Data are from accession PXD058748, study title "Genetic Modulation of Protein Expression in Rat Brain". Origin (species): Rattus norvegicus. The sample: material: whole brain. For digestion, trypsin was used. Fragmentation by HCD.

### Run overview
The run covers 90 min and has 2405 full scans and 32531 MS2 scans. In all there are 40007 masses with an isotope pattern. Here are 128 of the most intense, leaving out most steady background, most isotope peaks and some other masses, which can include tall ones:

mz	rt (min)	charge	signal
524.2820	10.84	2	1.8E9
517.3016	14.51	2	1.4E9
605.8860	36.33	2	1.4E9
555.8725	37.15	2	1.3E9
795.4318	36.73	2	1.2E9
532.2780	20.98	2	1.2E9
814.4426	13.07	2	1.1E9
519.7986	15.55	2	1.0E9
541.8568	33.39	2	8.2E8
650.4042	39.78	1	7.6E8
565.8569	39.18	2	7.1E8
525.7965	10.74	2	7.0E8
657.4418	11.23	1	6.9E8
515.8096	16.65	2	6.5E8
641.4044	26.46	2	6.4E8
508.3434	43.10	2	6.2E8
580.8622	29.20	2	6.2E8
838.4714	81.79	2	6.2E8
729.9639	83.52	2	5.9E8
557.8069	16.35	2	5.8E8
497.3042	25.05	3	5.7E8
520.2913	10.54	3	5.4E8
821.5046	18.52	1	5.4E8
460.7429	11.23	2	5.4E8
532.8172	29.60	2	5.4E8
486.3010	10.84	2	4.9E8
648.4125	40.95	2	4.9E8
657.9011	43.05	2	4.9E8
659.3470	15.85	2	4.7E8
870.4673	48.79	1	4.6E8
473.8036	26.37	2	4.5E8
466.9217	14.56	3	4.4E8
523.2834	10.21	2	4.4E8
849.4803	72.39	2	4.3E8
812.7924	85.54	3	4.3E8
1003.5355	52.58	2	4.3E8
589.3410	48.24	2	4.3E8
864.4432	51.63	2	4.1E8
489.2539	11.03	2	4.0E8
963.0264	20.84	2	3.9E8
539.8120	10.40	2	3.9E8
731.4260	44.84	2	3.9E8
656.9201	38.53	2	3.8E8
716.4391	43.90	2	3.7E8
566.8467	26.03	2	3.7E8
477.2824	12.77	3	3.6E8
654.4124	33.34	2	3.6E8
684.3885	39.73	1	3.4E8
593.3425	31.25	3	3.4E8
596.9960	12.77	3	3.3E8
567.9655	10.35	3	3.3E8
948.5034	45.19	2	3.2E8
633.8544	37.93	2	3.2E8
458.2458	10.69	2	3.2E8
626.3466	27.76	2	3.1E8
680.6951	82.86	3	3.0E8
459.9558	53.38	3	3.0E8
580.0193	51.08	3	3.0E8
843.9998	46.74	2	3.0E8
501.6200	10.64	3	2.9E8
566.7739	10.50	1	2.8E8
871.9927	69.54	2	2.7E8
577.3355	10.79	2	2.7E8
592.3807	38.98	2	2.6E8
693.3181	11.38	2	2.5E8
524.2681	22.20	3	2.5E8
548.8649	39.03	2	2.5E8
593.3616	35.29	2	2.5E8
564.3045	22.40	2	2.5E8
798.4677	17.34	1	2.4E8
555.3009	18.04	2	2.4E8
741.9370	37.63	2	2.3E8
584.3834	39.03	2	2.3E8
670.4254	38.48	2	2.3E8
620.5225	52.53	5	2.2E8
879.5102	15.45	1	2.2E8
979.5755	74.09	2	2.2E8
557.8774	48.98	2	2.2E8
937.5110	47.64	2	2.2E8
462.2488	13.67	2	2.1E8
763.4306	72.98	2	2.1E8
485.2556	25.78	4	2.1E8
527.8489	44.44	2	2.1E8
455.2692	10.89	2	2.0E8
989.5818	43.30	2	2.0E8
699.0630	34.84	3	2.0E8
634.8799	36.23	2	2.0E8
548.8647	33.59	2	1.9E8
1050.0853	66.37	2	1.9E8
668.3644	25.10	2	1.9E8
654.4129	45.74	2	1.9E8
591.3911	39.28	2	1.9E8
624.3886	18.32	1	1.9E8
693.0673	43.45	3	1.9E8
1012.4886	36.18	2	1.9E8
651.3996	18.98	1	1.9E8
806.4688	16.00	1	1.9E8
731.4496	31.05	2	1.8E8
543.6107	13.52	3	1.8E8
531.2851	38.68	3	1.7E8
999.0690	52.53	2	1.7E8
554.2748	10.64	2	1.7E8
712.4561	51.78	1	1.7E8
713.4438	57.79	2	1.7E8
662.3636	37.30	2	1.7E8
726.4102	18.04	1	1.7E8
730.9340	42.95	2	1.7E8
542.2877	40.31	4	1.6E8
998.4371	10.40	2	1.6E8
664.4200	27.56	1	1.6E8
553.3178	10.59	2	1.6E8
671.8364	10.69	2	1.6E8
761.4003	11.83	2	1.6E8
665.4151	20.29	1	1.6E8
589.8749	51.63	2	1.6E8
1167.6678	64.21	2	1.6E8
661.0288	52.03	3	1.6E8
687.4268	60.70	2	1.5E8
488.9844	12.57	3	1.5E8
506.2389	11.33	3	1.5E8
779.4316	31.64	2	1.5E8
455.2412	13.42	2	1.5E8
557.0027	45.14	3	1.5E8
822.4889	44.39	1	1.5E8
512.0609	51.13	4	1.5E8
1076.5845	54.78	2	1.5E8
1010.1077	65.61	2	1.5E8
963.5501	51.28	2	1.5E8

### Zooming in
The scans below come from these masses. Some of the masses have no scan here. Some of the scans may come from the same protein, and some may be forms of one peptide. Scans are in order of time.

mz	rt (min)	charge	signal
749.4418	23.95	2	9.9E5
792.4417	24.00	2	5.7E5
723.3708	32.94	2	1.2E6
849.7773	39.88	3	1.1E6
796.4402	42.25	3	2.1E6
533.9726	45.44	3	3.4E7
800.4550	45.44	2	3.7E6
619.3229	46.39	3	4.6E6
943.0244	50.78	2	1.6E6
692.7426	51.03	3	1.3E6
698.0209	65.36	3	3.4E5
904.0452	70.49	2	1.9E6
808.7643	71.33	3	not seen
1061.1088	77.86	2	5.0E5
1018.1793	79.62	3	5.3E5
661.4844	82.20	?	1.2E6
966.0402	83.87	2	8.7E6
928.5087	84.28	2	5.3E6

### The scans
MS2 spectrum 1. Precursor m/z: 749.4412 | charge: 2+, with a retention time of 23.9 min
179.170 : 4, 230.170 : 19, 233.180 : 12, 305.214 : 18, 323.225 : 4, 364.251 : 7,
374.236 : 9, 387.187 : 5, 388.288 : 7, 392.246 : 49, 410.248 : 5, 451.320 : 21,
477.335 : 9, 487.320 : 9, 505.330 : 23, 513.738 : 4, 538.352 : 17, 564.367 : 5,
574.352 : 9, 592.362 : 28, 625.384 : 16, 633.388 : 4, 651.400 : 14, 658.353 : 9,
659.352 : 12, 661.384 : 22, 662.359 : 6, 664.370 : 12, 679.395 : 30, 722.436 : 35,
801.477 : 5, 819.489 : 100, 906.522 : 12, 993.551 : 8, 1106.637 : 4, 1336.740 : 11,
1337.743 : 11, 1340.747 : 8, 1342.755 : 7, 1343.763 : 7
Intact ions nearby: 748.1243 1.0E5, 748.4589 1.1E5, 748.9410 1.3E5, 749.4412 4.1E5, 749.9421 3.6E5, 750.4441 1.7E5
Candidate peptides: {"[TMTpro]-SLSSPPSSK[TMTpro]": "99%"}
Source protein: Nuclear factor 1 (Nfib, A0ABK0M4W7)
Ions assigned: 451.32 is y1, 538.35 is y2, 625.38 is y3, 722.44 is y4, 819.49 is y5, 410.25 is y5²⁺, 906.52 is y6, 993.55 is y7, 1106.64 is y8, 392.25 is b1, 505.33 is b2, 592.36 is b3, 679.40 is b4, 801.48 is y5-H2O, 487.32 is b2-H2O, 574.35 is b3-H2O, 661.38 is b4-H2O, 364.25 is a1, 477.34 is a2, 564.37 is a3, 651.40 is a4, 305.21 is cleaved tag

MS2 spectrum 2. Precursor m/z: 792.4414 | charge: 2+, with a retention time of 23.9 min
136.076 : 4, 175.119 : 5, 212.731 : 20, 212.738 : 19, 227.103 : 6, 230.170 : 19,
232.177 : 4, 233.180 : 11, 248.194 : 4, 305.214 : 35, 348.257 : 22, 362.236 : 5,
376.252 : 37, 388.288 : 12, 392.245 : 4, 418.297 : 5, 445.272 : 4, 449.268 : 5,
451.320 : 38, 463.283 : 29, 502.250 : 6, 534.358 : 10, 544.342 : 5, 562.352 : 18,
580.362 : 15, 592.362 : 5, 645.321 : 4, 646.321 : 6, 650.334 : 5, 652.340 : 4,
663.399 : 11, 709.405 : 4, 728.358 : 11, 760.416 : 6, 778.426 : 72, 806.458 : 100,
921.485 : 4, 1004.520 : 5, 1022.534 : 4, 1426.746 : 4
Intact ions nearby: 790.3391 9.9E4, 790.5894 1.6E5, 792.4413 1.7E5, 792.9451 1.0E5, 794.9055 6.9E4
Candidate peptides: {"[TMTpro]-ASVTDPEEK[TMTpro]": "99%"}
Source protein: Sister chromatid cohesion protein PDS5 homolog B (Pds5b, Q6TRW4)
Ions assigned: 451.32 is y1, 580.36 is y2, 709.41 is y3, 806.46 is y4, 921.49 is y5, 1022.53 is y6, 376.25 is b1, 463.28 is b2, 562.35 is b3, 663.40 is b4, 778.43 is b5, 1004.52 is b7, 445.27 is b2-H2O, 544.34 is b3-H2O, 760.42 is b5-H2O, 348.26 is a1, 534.36 is a3, 227.10 is internal-PE, 305.21 is cleaved tag

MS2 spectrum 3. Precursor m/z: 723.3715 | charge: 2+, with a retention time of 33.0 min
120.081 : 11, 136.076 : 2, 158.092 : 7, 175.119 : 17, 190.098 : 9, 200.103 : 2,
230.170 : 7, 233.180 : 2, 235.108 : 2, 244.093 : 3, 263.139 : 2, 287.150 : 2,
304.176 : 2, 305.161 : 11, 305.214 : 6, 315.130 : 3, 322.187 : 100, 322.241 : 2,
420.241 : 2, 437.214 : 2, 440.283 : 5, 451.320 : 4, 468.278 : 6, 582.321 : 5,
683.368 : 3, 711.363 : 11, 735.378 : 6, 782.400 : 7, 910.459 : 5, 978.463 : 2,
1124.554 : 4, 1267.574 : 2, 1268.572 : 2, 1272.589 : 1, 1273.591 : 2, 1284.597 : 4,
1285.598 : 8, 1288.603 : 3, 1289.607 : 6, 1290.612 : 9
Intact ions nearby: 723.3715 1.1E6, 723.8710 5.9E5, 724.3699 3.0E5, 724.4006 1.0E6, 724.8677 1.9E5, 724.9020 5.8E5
Candidate peptides: {"[TMTpro]-YNEAQVDFR": "99%"}
Source protein: Syntaxin-3 (Stx3, Q08849)
Ions assigned: 175.12 is y1, 322.19 is y2, 437.21 is y3, 735.38 is y6, 978.46 is y8, 468.28 is b1, 582.32 is b2, 711.36 is b3, 782.40 is b4, 910.46 is b5, 1124.55 is b7, 158.09 is y1-NH3, 304.18 is y2-H2O, 305.16 is y2-NH3, 440.28 is a1, 683.37 is a3, 200.10 is internal-AQ, 244.09 is internal-NE, 315.13 is internal-NEA, 120.08 is F immonium, 136.08 is Y immonium, 305.21 is cleaved tag

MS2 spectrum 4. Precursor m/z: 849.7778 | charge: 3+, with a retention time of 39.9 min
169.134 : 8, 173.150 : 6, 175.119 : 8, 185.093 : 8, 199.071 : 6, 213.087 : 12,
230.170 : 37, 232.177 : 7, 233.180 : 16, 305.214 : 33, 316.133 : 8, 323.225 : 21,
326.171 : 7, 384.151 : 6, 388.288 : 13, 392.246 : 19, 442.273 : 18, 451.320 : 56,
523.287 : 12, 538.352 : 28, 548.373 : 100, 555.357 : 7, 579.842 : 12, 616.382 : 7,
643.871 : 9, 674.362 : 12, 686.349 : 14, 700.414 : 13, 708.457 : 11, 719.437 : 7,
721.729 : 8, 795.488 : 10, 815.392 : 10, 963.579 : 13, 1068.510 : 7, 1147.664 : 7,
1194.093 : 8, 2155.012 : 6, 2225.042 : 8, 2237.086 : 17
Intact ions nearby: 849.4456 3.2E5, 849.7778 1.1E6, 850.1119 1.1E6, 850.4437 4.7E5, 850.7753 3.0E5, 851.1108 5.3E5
Candidate peptides: {"[TMTpro]-SMYENRPMSPSPASGLSK[TMTpro]": "99%"}
Source protein: Membrane associated guanylate kinase, WW and PDZ domain containing 1 (Magi1, M0R8T1)
Ions assigned: 451.32 is y1, 538.35 is y2, 708.46 is y4, 795.49 is y5, 963.58 is y7, 1147.66 is y9, 392.25 is b1, 523.29 is b2, 686.35 is b3, 815.39 is b4, 674.36 is y11-H2O²⁺, 1068.51 is b6-NH3, 316.13 is internal-PMS, 305.21 is cleaved tag

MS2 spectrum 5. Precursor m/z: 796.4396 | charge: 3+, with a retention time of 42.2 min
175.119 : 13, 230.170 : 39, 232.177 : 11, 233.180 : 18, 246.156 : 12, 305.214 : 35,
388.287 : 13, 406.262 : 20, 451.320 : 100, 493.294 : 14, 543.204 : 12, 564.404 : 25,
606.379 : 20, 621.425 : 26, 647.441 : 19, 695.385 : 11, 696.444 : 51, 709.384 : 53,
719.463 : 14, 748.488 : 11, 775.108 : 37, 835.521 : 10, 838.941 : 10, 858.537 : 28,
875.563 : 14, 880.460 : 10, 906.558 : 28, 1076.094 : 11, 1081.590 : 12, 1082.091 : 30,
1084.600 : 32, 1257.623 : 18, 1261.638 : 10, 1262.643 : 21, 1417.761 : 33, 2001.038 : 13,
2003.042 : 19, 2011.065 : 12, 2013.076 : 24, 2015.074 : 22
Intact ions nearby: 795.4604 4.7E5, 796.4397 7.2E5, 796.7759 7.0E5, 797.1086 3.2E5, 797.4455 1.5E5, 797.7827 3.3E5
Candidate peptides: {"[TMTpro]-TSILRPGGSEDASTM[Oxidation]LK[TMTpro]": "99%"}
Source protein: Thimet oligopeptidase (Thop1, P24155)
Ions assigned: 451.32 is y1, 564.40 is y2, 406.26 is b1, 493.29 is b2, 606.38 is b3, 719.46 is b4, 875.56 is b5, 1417.76 is b11, 709.38 is b11²⁺, 838.94 is b14²⁺, 647.44 is y3-CH4SO, 748.49 is y4-CH4SO, 835.52 is y5-CH4SO, 906.56 is y6-CH4SO, 858.54 is b5-NH3, 775.11 is parent-CH4SO³⁺, 543.20 is internal-PGGSED, 305.21 is cleaved tag

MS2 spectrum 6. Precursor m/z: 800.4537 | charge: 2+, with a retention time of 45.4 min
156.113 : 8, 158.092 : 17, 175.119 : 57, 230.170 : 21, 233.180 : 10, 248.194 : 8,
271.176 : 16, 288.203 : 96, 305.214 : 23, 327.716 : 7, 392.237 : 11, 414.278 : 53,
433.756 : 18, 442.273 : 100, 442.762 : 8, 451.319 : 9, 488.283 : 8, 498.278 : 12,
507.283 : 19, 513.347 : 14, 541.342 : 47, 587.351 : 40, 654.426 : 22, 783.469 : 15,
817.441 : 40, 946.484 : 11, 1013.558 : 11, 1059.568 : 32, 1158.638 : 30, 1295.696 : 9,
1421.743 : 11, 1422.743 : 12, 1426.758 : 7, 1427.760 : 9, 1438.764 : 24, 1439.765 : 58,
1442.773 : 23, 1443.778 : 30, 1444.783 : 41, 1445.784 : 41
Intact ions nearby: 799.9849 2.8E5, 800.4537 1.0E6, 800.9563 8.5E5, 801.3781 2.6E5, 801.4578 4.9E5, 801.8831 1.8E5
Candidate peptides: {"[TMTpro]-HVLETEVAELR": "99%"}
Source protein: Lamin B2 (Lmnb2, D3ZLC1)
Ions assigned: 175.12 is y1, 288.20 is y2, 488.28 is y4, 587.35 is y5, 817.44 is y7, 946.48 is y8, 1059.57 is y9, 1158.64 is y10, 442.27 is b1, 541.34 is b2, 654.43 is b3, 783.47 is b4, 442.76 is b5²⁺, 1013.56 is b6, 507.28 is b6²⁺, 158.09 is y1-NH3, 271.18 is y2-NH3, 433.76 is b5-H2O²⁺, 498.28 is b6-H2O²⁺, 414.28 is a1, 513.35 is a2, 305.21 is cleaved tag

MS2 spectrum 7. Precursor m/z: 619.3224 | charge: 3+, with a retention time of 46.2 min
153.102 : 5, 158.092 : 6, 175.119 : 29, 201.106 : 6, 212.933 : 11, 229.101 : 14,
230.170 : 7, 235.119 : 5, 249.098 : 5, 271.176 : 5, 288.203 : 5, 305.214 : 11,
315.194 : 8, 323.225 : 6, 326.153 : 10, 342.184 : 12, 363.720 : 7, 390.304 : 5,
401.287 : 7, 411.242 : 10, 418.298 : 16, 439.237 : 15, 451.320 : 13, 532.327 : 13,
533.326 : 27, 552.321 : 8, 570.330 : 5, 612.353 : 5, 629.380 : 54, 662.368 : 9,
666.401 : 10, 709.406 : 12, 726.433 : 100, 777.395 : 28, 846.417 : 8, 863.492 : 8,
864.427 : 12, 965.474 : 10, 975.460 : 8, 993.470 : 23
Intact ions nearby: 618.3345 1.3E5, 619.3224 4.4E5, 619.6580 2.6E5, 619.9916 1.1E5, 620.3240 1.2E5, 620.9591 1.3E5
Candidate peptides: {"[TMTpro]-LDEDSEHPPMILR": "99%"}
Source protein: WD repeat domain phosphoinositide-interacting protein 2 (Wipi2, Q6AY57)
Ions assigned: 175.12 is y1, 288.20 is y2, 401.29 is y3, 532.33 is y4, 629.38 is y5, 315.19 is y5²⁺, 726.43 is y6, 363.72 is y6²⁺, 863.49 is y7, 418.30 is b1, 533.33 is b2, 662.37 is b3, 777.40 is b4, 864.43 is b5, 993.47 is b6, 158.09 is y1-NH3, 271.18 is y2-NH3, 612.35 is y5-NH3, 709.41 is y6-NH3, 846.42 is b5-H2O, 975.46 is b6-H2O, 390.30 is a1, 965.47 is a6, 201.11 is internal-PM-CO, 229.10 is internal-PM, 235.12 is internal-HP, 326.15 is internal-PPM, 342.18 is internal-PMI, 439.24 is internal-PPMI, 552.32 is internal-PPMIL, 305.21 is cleaved tag

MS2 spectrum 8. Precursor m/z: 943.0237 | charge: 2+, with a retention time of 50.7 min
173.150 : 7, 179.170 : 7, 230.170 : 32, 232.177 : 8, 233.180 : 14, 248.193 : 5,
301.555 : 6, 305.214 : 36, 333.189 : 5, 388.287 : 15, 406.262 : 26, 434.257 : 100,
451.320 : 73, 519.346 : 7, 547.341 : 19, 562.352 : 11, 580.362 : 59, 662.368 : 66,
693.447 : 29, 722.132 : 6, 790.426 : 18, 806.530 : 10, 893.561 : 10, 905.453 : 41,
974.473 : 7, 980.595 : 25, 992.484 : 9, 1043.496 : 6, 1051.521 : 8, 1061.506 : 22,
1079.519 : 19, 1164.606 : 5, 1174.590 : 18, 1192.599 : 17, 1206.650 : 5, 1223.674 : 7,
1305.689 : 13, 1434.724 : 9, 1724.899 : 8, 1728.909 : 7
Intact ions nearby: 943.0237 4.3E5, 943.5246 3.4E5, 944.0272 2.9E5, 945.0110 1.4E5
Candidate peptides: {"[TMTpro]-ELDQDSSLIEK[TMTpro]": "99%"}
Source protein: Sterile alpha motif domain containing 9 like (Samd9l, A0A8I6AKY8)
Ions assigned: 451.32 is y1, 580.36 is y2, 693.45 is y3, 806.53 is y4, 893.56 is y5, 980.60 is y6, 1223.67 is y8, 434.26 is b1, 547.34 is b2, 662.37 is b3, 790.43 is b4, 905.45 is b5, 992.48 is b6, 1079.52 is b7, 1192.60 is b8, 1305.69 is b9, 1434.72 is b10, 562.35 is y2-H2O, 1206.65 is y8-NH3, 974.47 is b6-H2O, 1061.51 is b7-H2O, 1174.59 is b8-H2O, 406.26 is a1, 519.35 is a2, 1051.52 is a7, 1164.61 is a8, 305.21 is cleaved tag

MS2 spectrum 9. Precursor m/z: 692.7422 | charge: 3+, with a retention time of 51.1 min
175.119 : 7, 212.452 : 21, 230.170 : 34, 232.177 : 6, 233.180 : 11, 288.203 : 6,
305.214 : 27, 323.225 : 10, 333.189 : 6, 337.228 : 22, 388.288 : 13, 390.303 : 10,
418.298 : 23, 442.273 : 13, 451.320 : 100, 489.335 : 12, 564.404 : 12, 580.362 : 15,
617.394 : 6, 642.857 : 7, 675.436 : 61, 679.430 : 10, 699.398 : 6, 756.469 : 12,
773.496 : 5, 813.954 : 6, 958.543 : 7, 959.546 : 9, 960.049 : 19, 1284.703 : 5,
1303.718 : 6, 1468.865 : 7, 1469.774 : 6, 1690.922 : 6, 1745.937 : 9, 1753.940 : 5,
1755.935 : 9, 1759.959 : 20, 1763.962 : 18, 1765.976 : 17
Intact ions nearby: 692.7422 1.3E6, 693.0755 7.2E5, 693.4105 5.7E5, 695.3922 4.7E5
Candidate peptides: {"[TMTpro]-IAQRPGPMELVEK[TMTpro]": "99%"}
Source protein: Myocardin related transcription factor B (Mrtfb, A0A8I6GJE3)
Ions assigned: 451.32 is y1, 580.36 is y2, 679.43 is y3, 1303.72 is y9, 418.30 is b1, 489.34 is b2, 617.39 is b3, 773.50 is b4, 1284.70 is b9, 642.86 is b9²⁺, 699.40 is b10²⁺, 756.47 is b4-NH3, 390.30 is a1, 305.21 is cleaved tag

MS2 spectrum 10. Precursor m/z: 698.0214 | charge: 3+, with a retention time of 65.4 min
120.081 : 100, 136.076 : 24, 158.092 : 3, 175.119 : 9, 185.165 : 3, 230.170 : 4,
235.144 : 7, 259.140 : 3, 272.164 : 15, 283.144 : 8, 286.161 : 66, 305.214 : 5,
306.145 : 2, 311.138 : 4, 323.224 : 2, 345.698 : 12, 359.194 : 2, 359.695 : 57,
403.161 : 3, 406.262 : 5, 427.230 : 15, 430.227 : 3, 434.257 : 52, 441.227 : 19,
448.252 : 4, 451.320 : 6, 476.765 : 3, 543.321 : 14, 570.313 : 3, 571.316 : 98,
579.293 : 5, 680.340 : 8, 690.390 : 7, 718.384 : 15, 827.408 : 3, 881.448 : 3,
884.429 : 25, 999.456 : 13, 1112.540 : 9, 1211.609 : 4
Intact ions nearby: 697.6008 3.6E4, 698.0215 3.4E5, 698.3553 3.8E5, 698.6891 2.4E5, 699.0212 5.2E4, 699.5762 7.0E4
Candidate peptides: {"[TMTpro]-EHFYVIDGFTMTATR": "99%"}
Source protein: WD repeat and FYVE domain-containing protein 3 (Wdfy3, A0A8I6A7K7)
Ions assigned: 175.12 is y1, 448.25 is y4, 579.29 is y5, 680.34 is y6, 827.41 is y7, 884.43 is y8, 999.46 is y9, 1112.54 is y10, 1211.61 is y11, 434.26 is b1, 571.32 is b2, 286.16 is b2²⁺, 718.38 is b3, 359.70 is b3²⁺, 881.45 is b4, 441.23 is b4²⁺, 158.09 is y1-NH3, 259.14 is y2-NH3, 406.26 is a1, 543.32 is a2, 690.39 is a3, 283.14 is internal-FY-CO, 306.15 is internal-GFT, 311.14 is internal-FY, 120.08 is F immonium, 136.08 is Y immonium, 305.21 is cleaved tag

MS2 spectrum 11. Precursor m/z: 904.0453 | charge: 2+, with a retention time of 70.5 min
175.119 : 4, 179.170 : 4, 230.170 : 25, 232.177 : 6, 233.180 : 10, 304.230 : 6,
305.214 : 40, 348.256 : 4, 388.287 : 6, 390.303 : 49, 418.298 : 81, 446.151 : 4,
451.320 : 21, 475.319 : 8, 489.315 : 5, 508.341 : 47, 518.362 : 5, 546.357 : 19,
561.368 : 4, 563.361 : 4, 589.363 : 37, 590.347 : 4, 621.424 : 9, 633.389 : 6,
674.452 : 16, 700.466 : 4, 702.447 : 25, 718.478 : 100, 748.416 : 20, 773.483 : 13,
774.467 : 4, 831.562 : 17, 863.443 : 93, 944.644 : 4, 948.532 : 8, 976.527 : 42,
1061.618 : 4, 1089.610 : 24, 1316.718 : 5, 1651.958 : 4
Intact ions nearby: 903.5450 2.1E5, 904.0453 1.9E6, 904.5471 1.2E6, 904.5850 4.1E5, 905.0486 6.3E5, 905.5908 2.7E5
Candidate peptides: {"[TMTpro]-LQSDDILPLGK[TMTpro]": "99%"}
Source protein: ATP-dependent RNA helicase DHX30 (Dhx30, Q5BJS0)
Ions assigned: 451.32 is y1, 508.34 is y2, 621.42 is y3, 718.48 is y4, 831.56 is y5, 944.64 is y6, 418.30 is b1, 546.36 is b2, 633.39 is b3, 748.42 is b4, 863.44 is b5, 976.53 is b6, 1089.61 is b7, 700.47 is y4-H2O, 390.30 is a1, 518.36 is a2, 948.53 is a6, 1061.62 is a7, 446.15 is internal-QSDD, 305.21 is cleaved tag

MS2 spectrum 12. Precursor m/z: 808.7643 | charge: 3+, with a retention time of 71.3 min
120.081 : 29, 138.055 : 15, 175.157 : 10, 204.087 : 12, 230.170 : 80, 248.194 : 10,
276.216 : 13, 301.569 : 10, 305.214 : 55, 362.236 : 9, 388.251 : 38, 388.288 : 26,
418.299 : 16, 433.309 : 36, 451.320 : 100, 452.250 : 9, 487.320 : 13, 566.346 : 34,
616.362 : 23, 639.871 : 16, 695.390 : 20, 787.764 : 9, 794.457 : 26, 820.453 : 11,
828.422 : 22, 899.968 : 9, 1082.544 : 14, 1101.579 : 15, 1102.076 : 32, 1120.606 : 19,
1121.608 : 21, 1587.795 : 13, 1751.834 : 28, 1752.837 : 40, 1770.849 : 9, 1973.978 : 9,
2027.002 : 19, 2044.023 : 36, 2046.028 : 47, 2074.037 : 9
Candidate peptides: {"[TMTpro]-M[Oxidation]VEGFFDRGASIVEDK[TMTpro]": "90%"}
Source protein: Glutamate dehydrogenase 1, mitochondrial (Glud1, P10860)
Ions assigned: 451.32 is y1, 566.35 is y2, 695.39 is y3, 794.46 is y4, 639.87 is y9²⁺, 452.25 is b1, 433.31 is y1-H2O, 487.32 is b2-CH4SO, 616.36 is b3-CH4SO, 820.45 is b5-CH4SO, 1082.54 is b7-CH4SO, 120.08 is F immonium, 305.21 is cleaved tag

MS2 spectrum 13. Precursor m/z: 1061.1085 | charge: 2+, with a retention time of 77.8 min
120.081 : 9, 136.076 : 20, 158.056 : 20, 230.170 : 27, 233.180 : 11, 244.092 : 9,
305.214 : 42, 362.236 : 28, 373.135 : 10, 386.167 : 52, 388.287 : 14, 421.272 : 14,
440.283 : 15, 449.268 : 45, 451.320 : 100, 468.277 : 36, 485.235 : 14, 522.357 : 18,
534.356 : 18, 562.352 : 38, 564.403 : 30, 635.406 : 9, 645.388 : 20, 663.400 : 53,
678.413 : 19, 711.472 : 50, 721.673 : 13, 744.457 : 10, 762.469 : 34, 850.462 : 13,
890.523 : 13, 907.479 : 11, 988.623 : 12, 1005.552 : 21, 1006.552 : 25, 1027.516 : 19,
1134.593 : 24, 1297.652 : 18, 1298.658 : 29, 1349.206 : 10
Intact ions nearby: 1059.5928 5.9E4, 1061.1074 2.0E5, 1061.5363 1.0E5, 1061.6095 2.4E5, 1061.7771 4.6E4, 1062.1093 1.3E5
Candidate peptides: {"[TMTpro]-GSLTVQDEYIFLK[TMTpro]": "99%"}
Source protein: Sortilin-related VPS10 domain containing receptor 2 (Sorcs2, D3ZW09)
Ions assigned: 451.32 is y1, 564.40 is y2, 711.47 is y3, 362.24 is b1, 449.27 is b2, 562.35 is b3, 663.40 is b4, 762.47 is b5, 890.52 is b6, 1005.55 is b7, 1134.59 is b8, 1297.65 is b9, 645.39 is b4-H2O, 744.46 is b5-H2O, 421.27 is a2, 534.36 is a3, 635.41 is a4, 244.09 is internal-QD, 373.14 is internal-QDE, 120.08 is F immonium, 136.08 is Y immonium, 305.21 is cleaved tag, 1006.55 is b7 iso1

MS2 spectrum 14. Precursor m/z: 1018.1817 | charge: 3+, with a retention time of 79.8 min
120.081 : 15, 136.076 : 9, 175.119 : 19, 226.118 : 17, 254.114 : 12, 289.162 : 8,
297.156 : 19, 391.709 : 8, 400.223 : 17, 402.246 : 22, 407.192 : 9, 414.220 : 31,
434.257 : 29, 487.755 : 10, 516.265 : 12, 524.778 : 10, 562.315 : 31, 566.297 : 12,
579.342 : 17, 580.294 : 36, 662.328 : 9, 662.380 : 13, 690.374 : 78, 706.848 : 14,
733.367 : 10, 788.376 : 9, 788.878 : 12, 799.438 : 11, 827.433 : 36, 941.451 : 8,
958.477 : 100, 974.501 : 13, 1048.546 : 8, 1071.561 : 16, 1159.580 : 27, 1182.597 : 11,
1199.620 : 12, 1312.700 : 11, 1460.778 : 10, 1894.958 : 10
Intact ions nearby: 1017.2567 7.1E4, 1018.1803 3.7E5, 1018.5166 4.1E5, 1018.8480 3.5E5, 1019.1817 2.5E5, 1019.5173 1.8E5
Candidate peptides: {"[TMTpro]-EQQHFGQPSSYFLQLPQAMELNR": "99%"}
Source protein: Kynurenine--oxoglutarate transaminase 1 (Kyat1, Q08415)
Ions assigned: 175.12 is y1, 289.16 is y2, 402.25 is y3, 662.33 is y5, 733.37 is y6, 958.48 is y8, 1071.56 is y9, 1199.62 is y10, 1312.70 is y11, 434.26 is b1, 562.32 is b2, 690.37 is b3, 827.43 is b4, 414.22 is b4²⁺, 974.50 is b5, 487.76 is b5²⁺, 516.27 is b6²⁺, 1159.58 is b7, 580.29 is b7²⁺, 941.45 is y8-NH3, 1182.60 is y10-NH3, 706.85 is b10-H2O²⁺, 788.38 is b11-H2O²⁺, 788.88 is b11-NH3²⁺, 662.38 is a3, 799.44 is a4, 226.12 is internal-QP, 297.16 is internal-PQA, 120.08 is F immonium, 136.08 is Y immonium

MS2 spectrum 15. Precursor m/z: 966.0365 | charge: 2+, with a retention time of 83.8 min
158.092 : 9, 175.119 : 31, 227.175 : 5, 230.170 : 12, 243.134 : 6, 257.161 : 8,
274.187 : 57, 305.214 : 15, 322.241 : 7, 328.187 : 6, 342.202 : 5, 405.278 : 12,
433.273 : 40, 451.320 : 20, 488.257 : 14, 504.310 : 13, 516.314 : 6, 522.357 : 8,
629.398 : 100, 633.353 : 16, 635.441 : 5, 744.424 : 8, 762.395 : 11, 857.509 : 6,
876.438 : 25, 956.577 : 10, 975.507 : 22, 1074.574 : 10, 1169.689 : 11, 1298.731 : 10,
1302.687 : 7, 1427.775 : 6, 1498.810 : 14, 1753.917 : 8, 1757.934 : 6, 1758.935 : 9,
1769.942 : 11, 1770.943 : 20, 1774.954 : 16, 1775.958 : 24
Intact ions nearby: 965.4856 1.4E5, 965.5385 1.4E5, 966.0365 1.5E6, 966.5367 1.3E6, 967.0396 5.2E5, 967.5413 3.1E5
Candidate peptides: {"[TMTpro]-QAEENVVIDILEVR": "90%"}
Source protein: Sortilin-related VPS10 domain containing receptor 2 (Sorcs2, D3ZW09)
Ions assigned: 175.12 is y1, 274.19 is y2, 516.31 is y4, 629.40 is y5, 744.42 is y6, 857.51 is y7, 956.58 is y8, 1169.69 is y10, 1298.73 is y11, 1427.78 is y12, 1498.81 is y13, 433.27 is b1, 504.31 is b2, 633.35 is b3, 762.40 is b4, 876.44 is b5, 975.51 is b6, 1074.57 is b7, 1302.69 is b9, 158.09 is y1-NH3, 257.16 is y2-NH3, 405.28 is a1, 227.18 is internal-IL, 243.13 is internal-LE, 328.19 is internal-VID, 342.20 is internal-IDI, 305.21 is cleaved tag

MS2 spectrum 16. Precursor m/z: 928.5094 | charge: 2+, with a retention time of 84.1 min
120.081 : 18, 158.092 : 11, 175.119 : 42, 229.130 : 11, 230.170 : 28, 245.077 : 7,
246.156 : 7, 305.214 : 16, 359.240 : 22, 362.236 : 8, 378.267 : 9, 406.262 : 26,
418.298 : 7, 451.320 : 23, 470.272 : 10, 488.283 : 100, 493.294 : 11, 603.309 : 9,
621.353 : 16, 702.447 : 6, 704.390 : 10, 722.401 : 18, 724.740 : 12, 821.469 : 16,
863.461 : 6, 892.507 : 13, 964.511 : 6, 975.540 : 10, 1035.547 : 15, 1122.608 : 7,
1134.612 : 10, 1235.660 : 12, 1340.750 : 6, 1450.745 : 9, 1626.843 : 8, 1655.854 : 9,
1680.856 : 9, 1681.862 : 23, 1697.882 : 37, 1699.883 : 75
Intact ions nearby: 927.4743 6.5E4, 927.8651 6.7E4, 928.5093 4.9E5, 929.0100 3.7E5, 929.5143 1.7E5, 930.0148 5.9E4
Candidate peptides: {"[TMTpro]-TSQTVATFLDELAR": "99%"}
Source protein: Thimet oligopeptidase (Thop1, P24155)
Ions assigned: 175.12 is y1, 246.16 is y2, 359.24 is y3, 488.28 is y4, 603.31 is y5, 863.46 is y7, 964.51 is y8, 1035.55 is y9, 1134.61 is y10, 1235.66 is y11, 1450.75 is y13, 406.26 is b1, 493.29 is b2, 621.35 is b3, 722.40 is b4, 821.47 is b5, 892.51 is b6, 158.09 is y1-NH3, 229.13 is y2-NH3, 470.27 is y4-H2O, 704.39 is b4-H2O, 975.54 is b7-H2O, 1122.61 is b8-H2O, 378.27 is a1, 245.08 is internal-DE, 120.08 is F immonium, 305.21 is cleaved tag

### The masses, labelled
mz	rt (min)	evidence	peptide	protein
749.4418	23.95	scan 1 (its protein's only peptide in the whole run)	[TMTpro]-SLSSPPSSK[TMTpro]	Nfib (rests on one peptide)
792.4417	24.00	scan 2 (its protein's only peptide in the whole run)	[TMTpro]-ASVTDPEEK[TMTpro]	Pds5b (rests on one peptide)
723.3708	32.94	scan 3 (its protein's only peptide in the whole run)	[TMTpro]-YNEAQVDFR	Stx3 (rests on one peptide)
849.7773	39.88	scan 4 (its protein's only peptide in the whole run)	[TMTpro]-SMYENRPMSPSPASGLSK[TMTpro]	Magi1 (rests on one peptide)
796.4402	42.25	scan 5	[TMTpro]-TSILRPGGSEDASTM[Oxidation]LK[TMTpro]	Thop1
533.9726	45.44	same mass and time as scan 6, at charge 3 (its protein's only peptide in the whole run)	[TMTpro]-HVLETEVAELR	Lmnb2 (rests on one peptide)
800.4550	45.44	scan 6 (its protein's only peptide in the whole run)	[TMTpro]-HVLETEVAELR	Lmnb2 (rests on one peptide)
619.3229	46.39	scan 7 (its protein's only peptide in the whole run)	[TMTpro]-LDEDSEHPPMILR	Wipi2 (rests on one peptide)
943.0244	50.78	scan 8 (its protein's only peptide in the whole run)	[TMTpro]-ELDQDSSLIEK[TMTpro]	Samd9l (rests on one peptide)
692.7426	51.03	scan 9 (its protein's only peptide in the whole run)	[TMTpro]-IAQRPGPMELVEK[TMTpro]	Mrtfb (rests on one peptide)
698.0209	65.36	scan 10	[TMTpro]-EHFYVIDGFTMTATR	Wdfy3
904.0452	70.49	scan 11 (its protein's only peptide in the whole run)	[TMTpro]-LQSDDILPLGK[TMTpro]	Dhx30 (rests on one peptide)
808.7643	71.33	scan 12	[TMTpro]-M[Oxidation]VEGFFDRGASIVEDK[TMTpro]	Glud1
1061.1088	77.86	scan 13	[TMTpro]-GSLTVQDEYIFLK[TMTpro]	Sorcs2
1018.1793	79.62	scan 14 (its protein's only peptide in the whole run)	[TMTpro]-EQQHFGQPSSYFLQLPQAMELNR	Kyat1 (rests on one peptide)
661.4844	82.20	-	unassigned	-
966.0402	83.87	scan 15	[TMTpro]-QAEENVVIDILEVR	Sorcs2
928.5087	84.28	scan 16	[TMTpro]-TSQTVATFLDELAR	Thop1

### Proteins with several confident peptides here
- Scans 5 and 16: 2 peptides of Thimet oligopeptidase (Thop1, P24155). These scans cover residues 287-300 and 643-659 of its 687 residues.
- Scans 13 and 15: 2 peptides of Sortilin-related VPS10 domain containing receptor 2 (Sorcs2, D3ZW09). These scans cover residues 345-357 and 441-454 of its 1164 residues.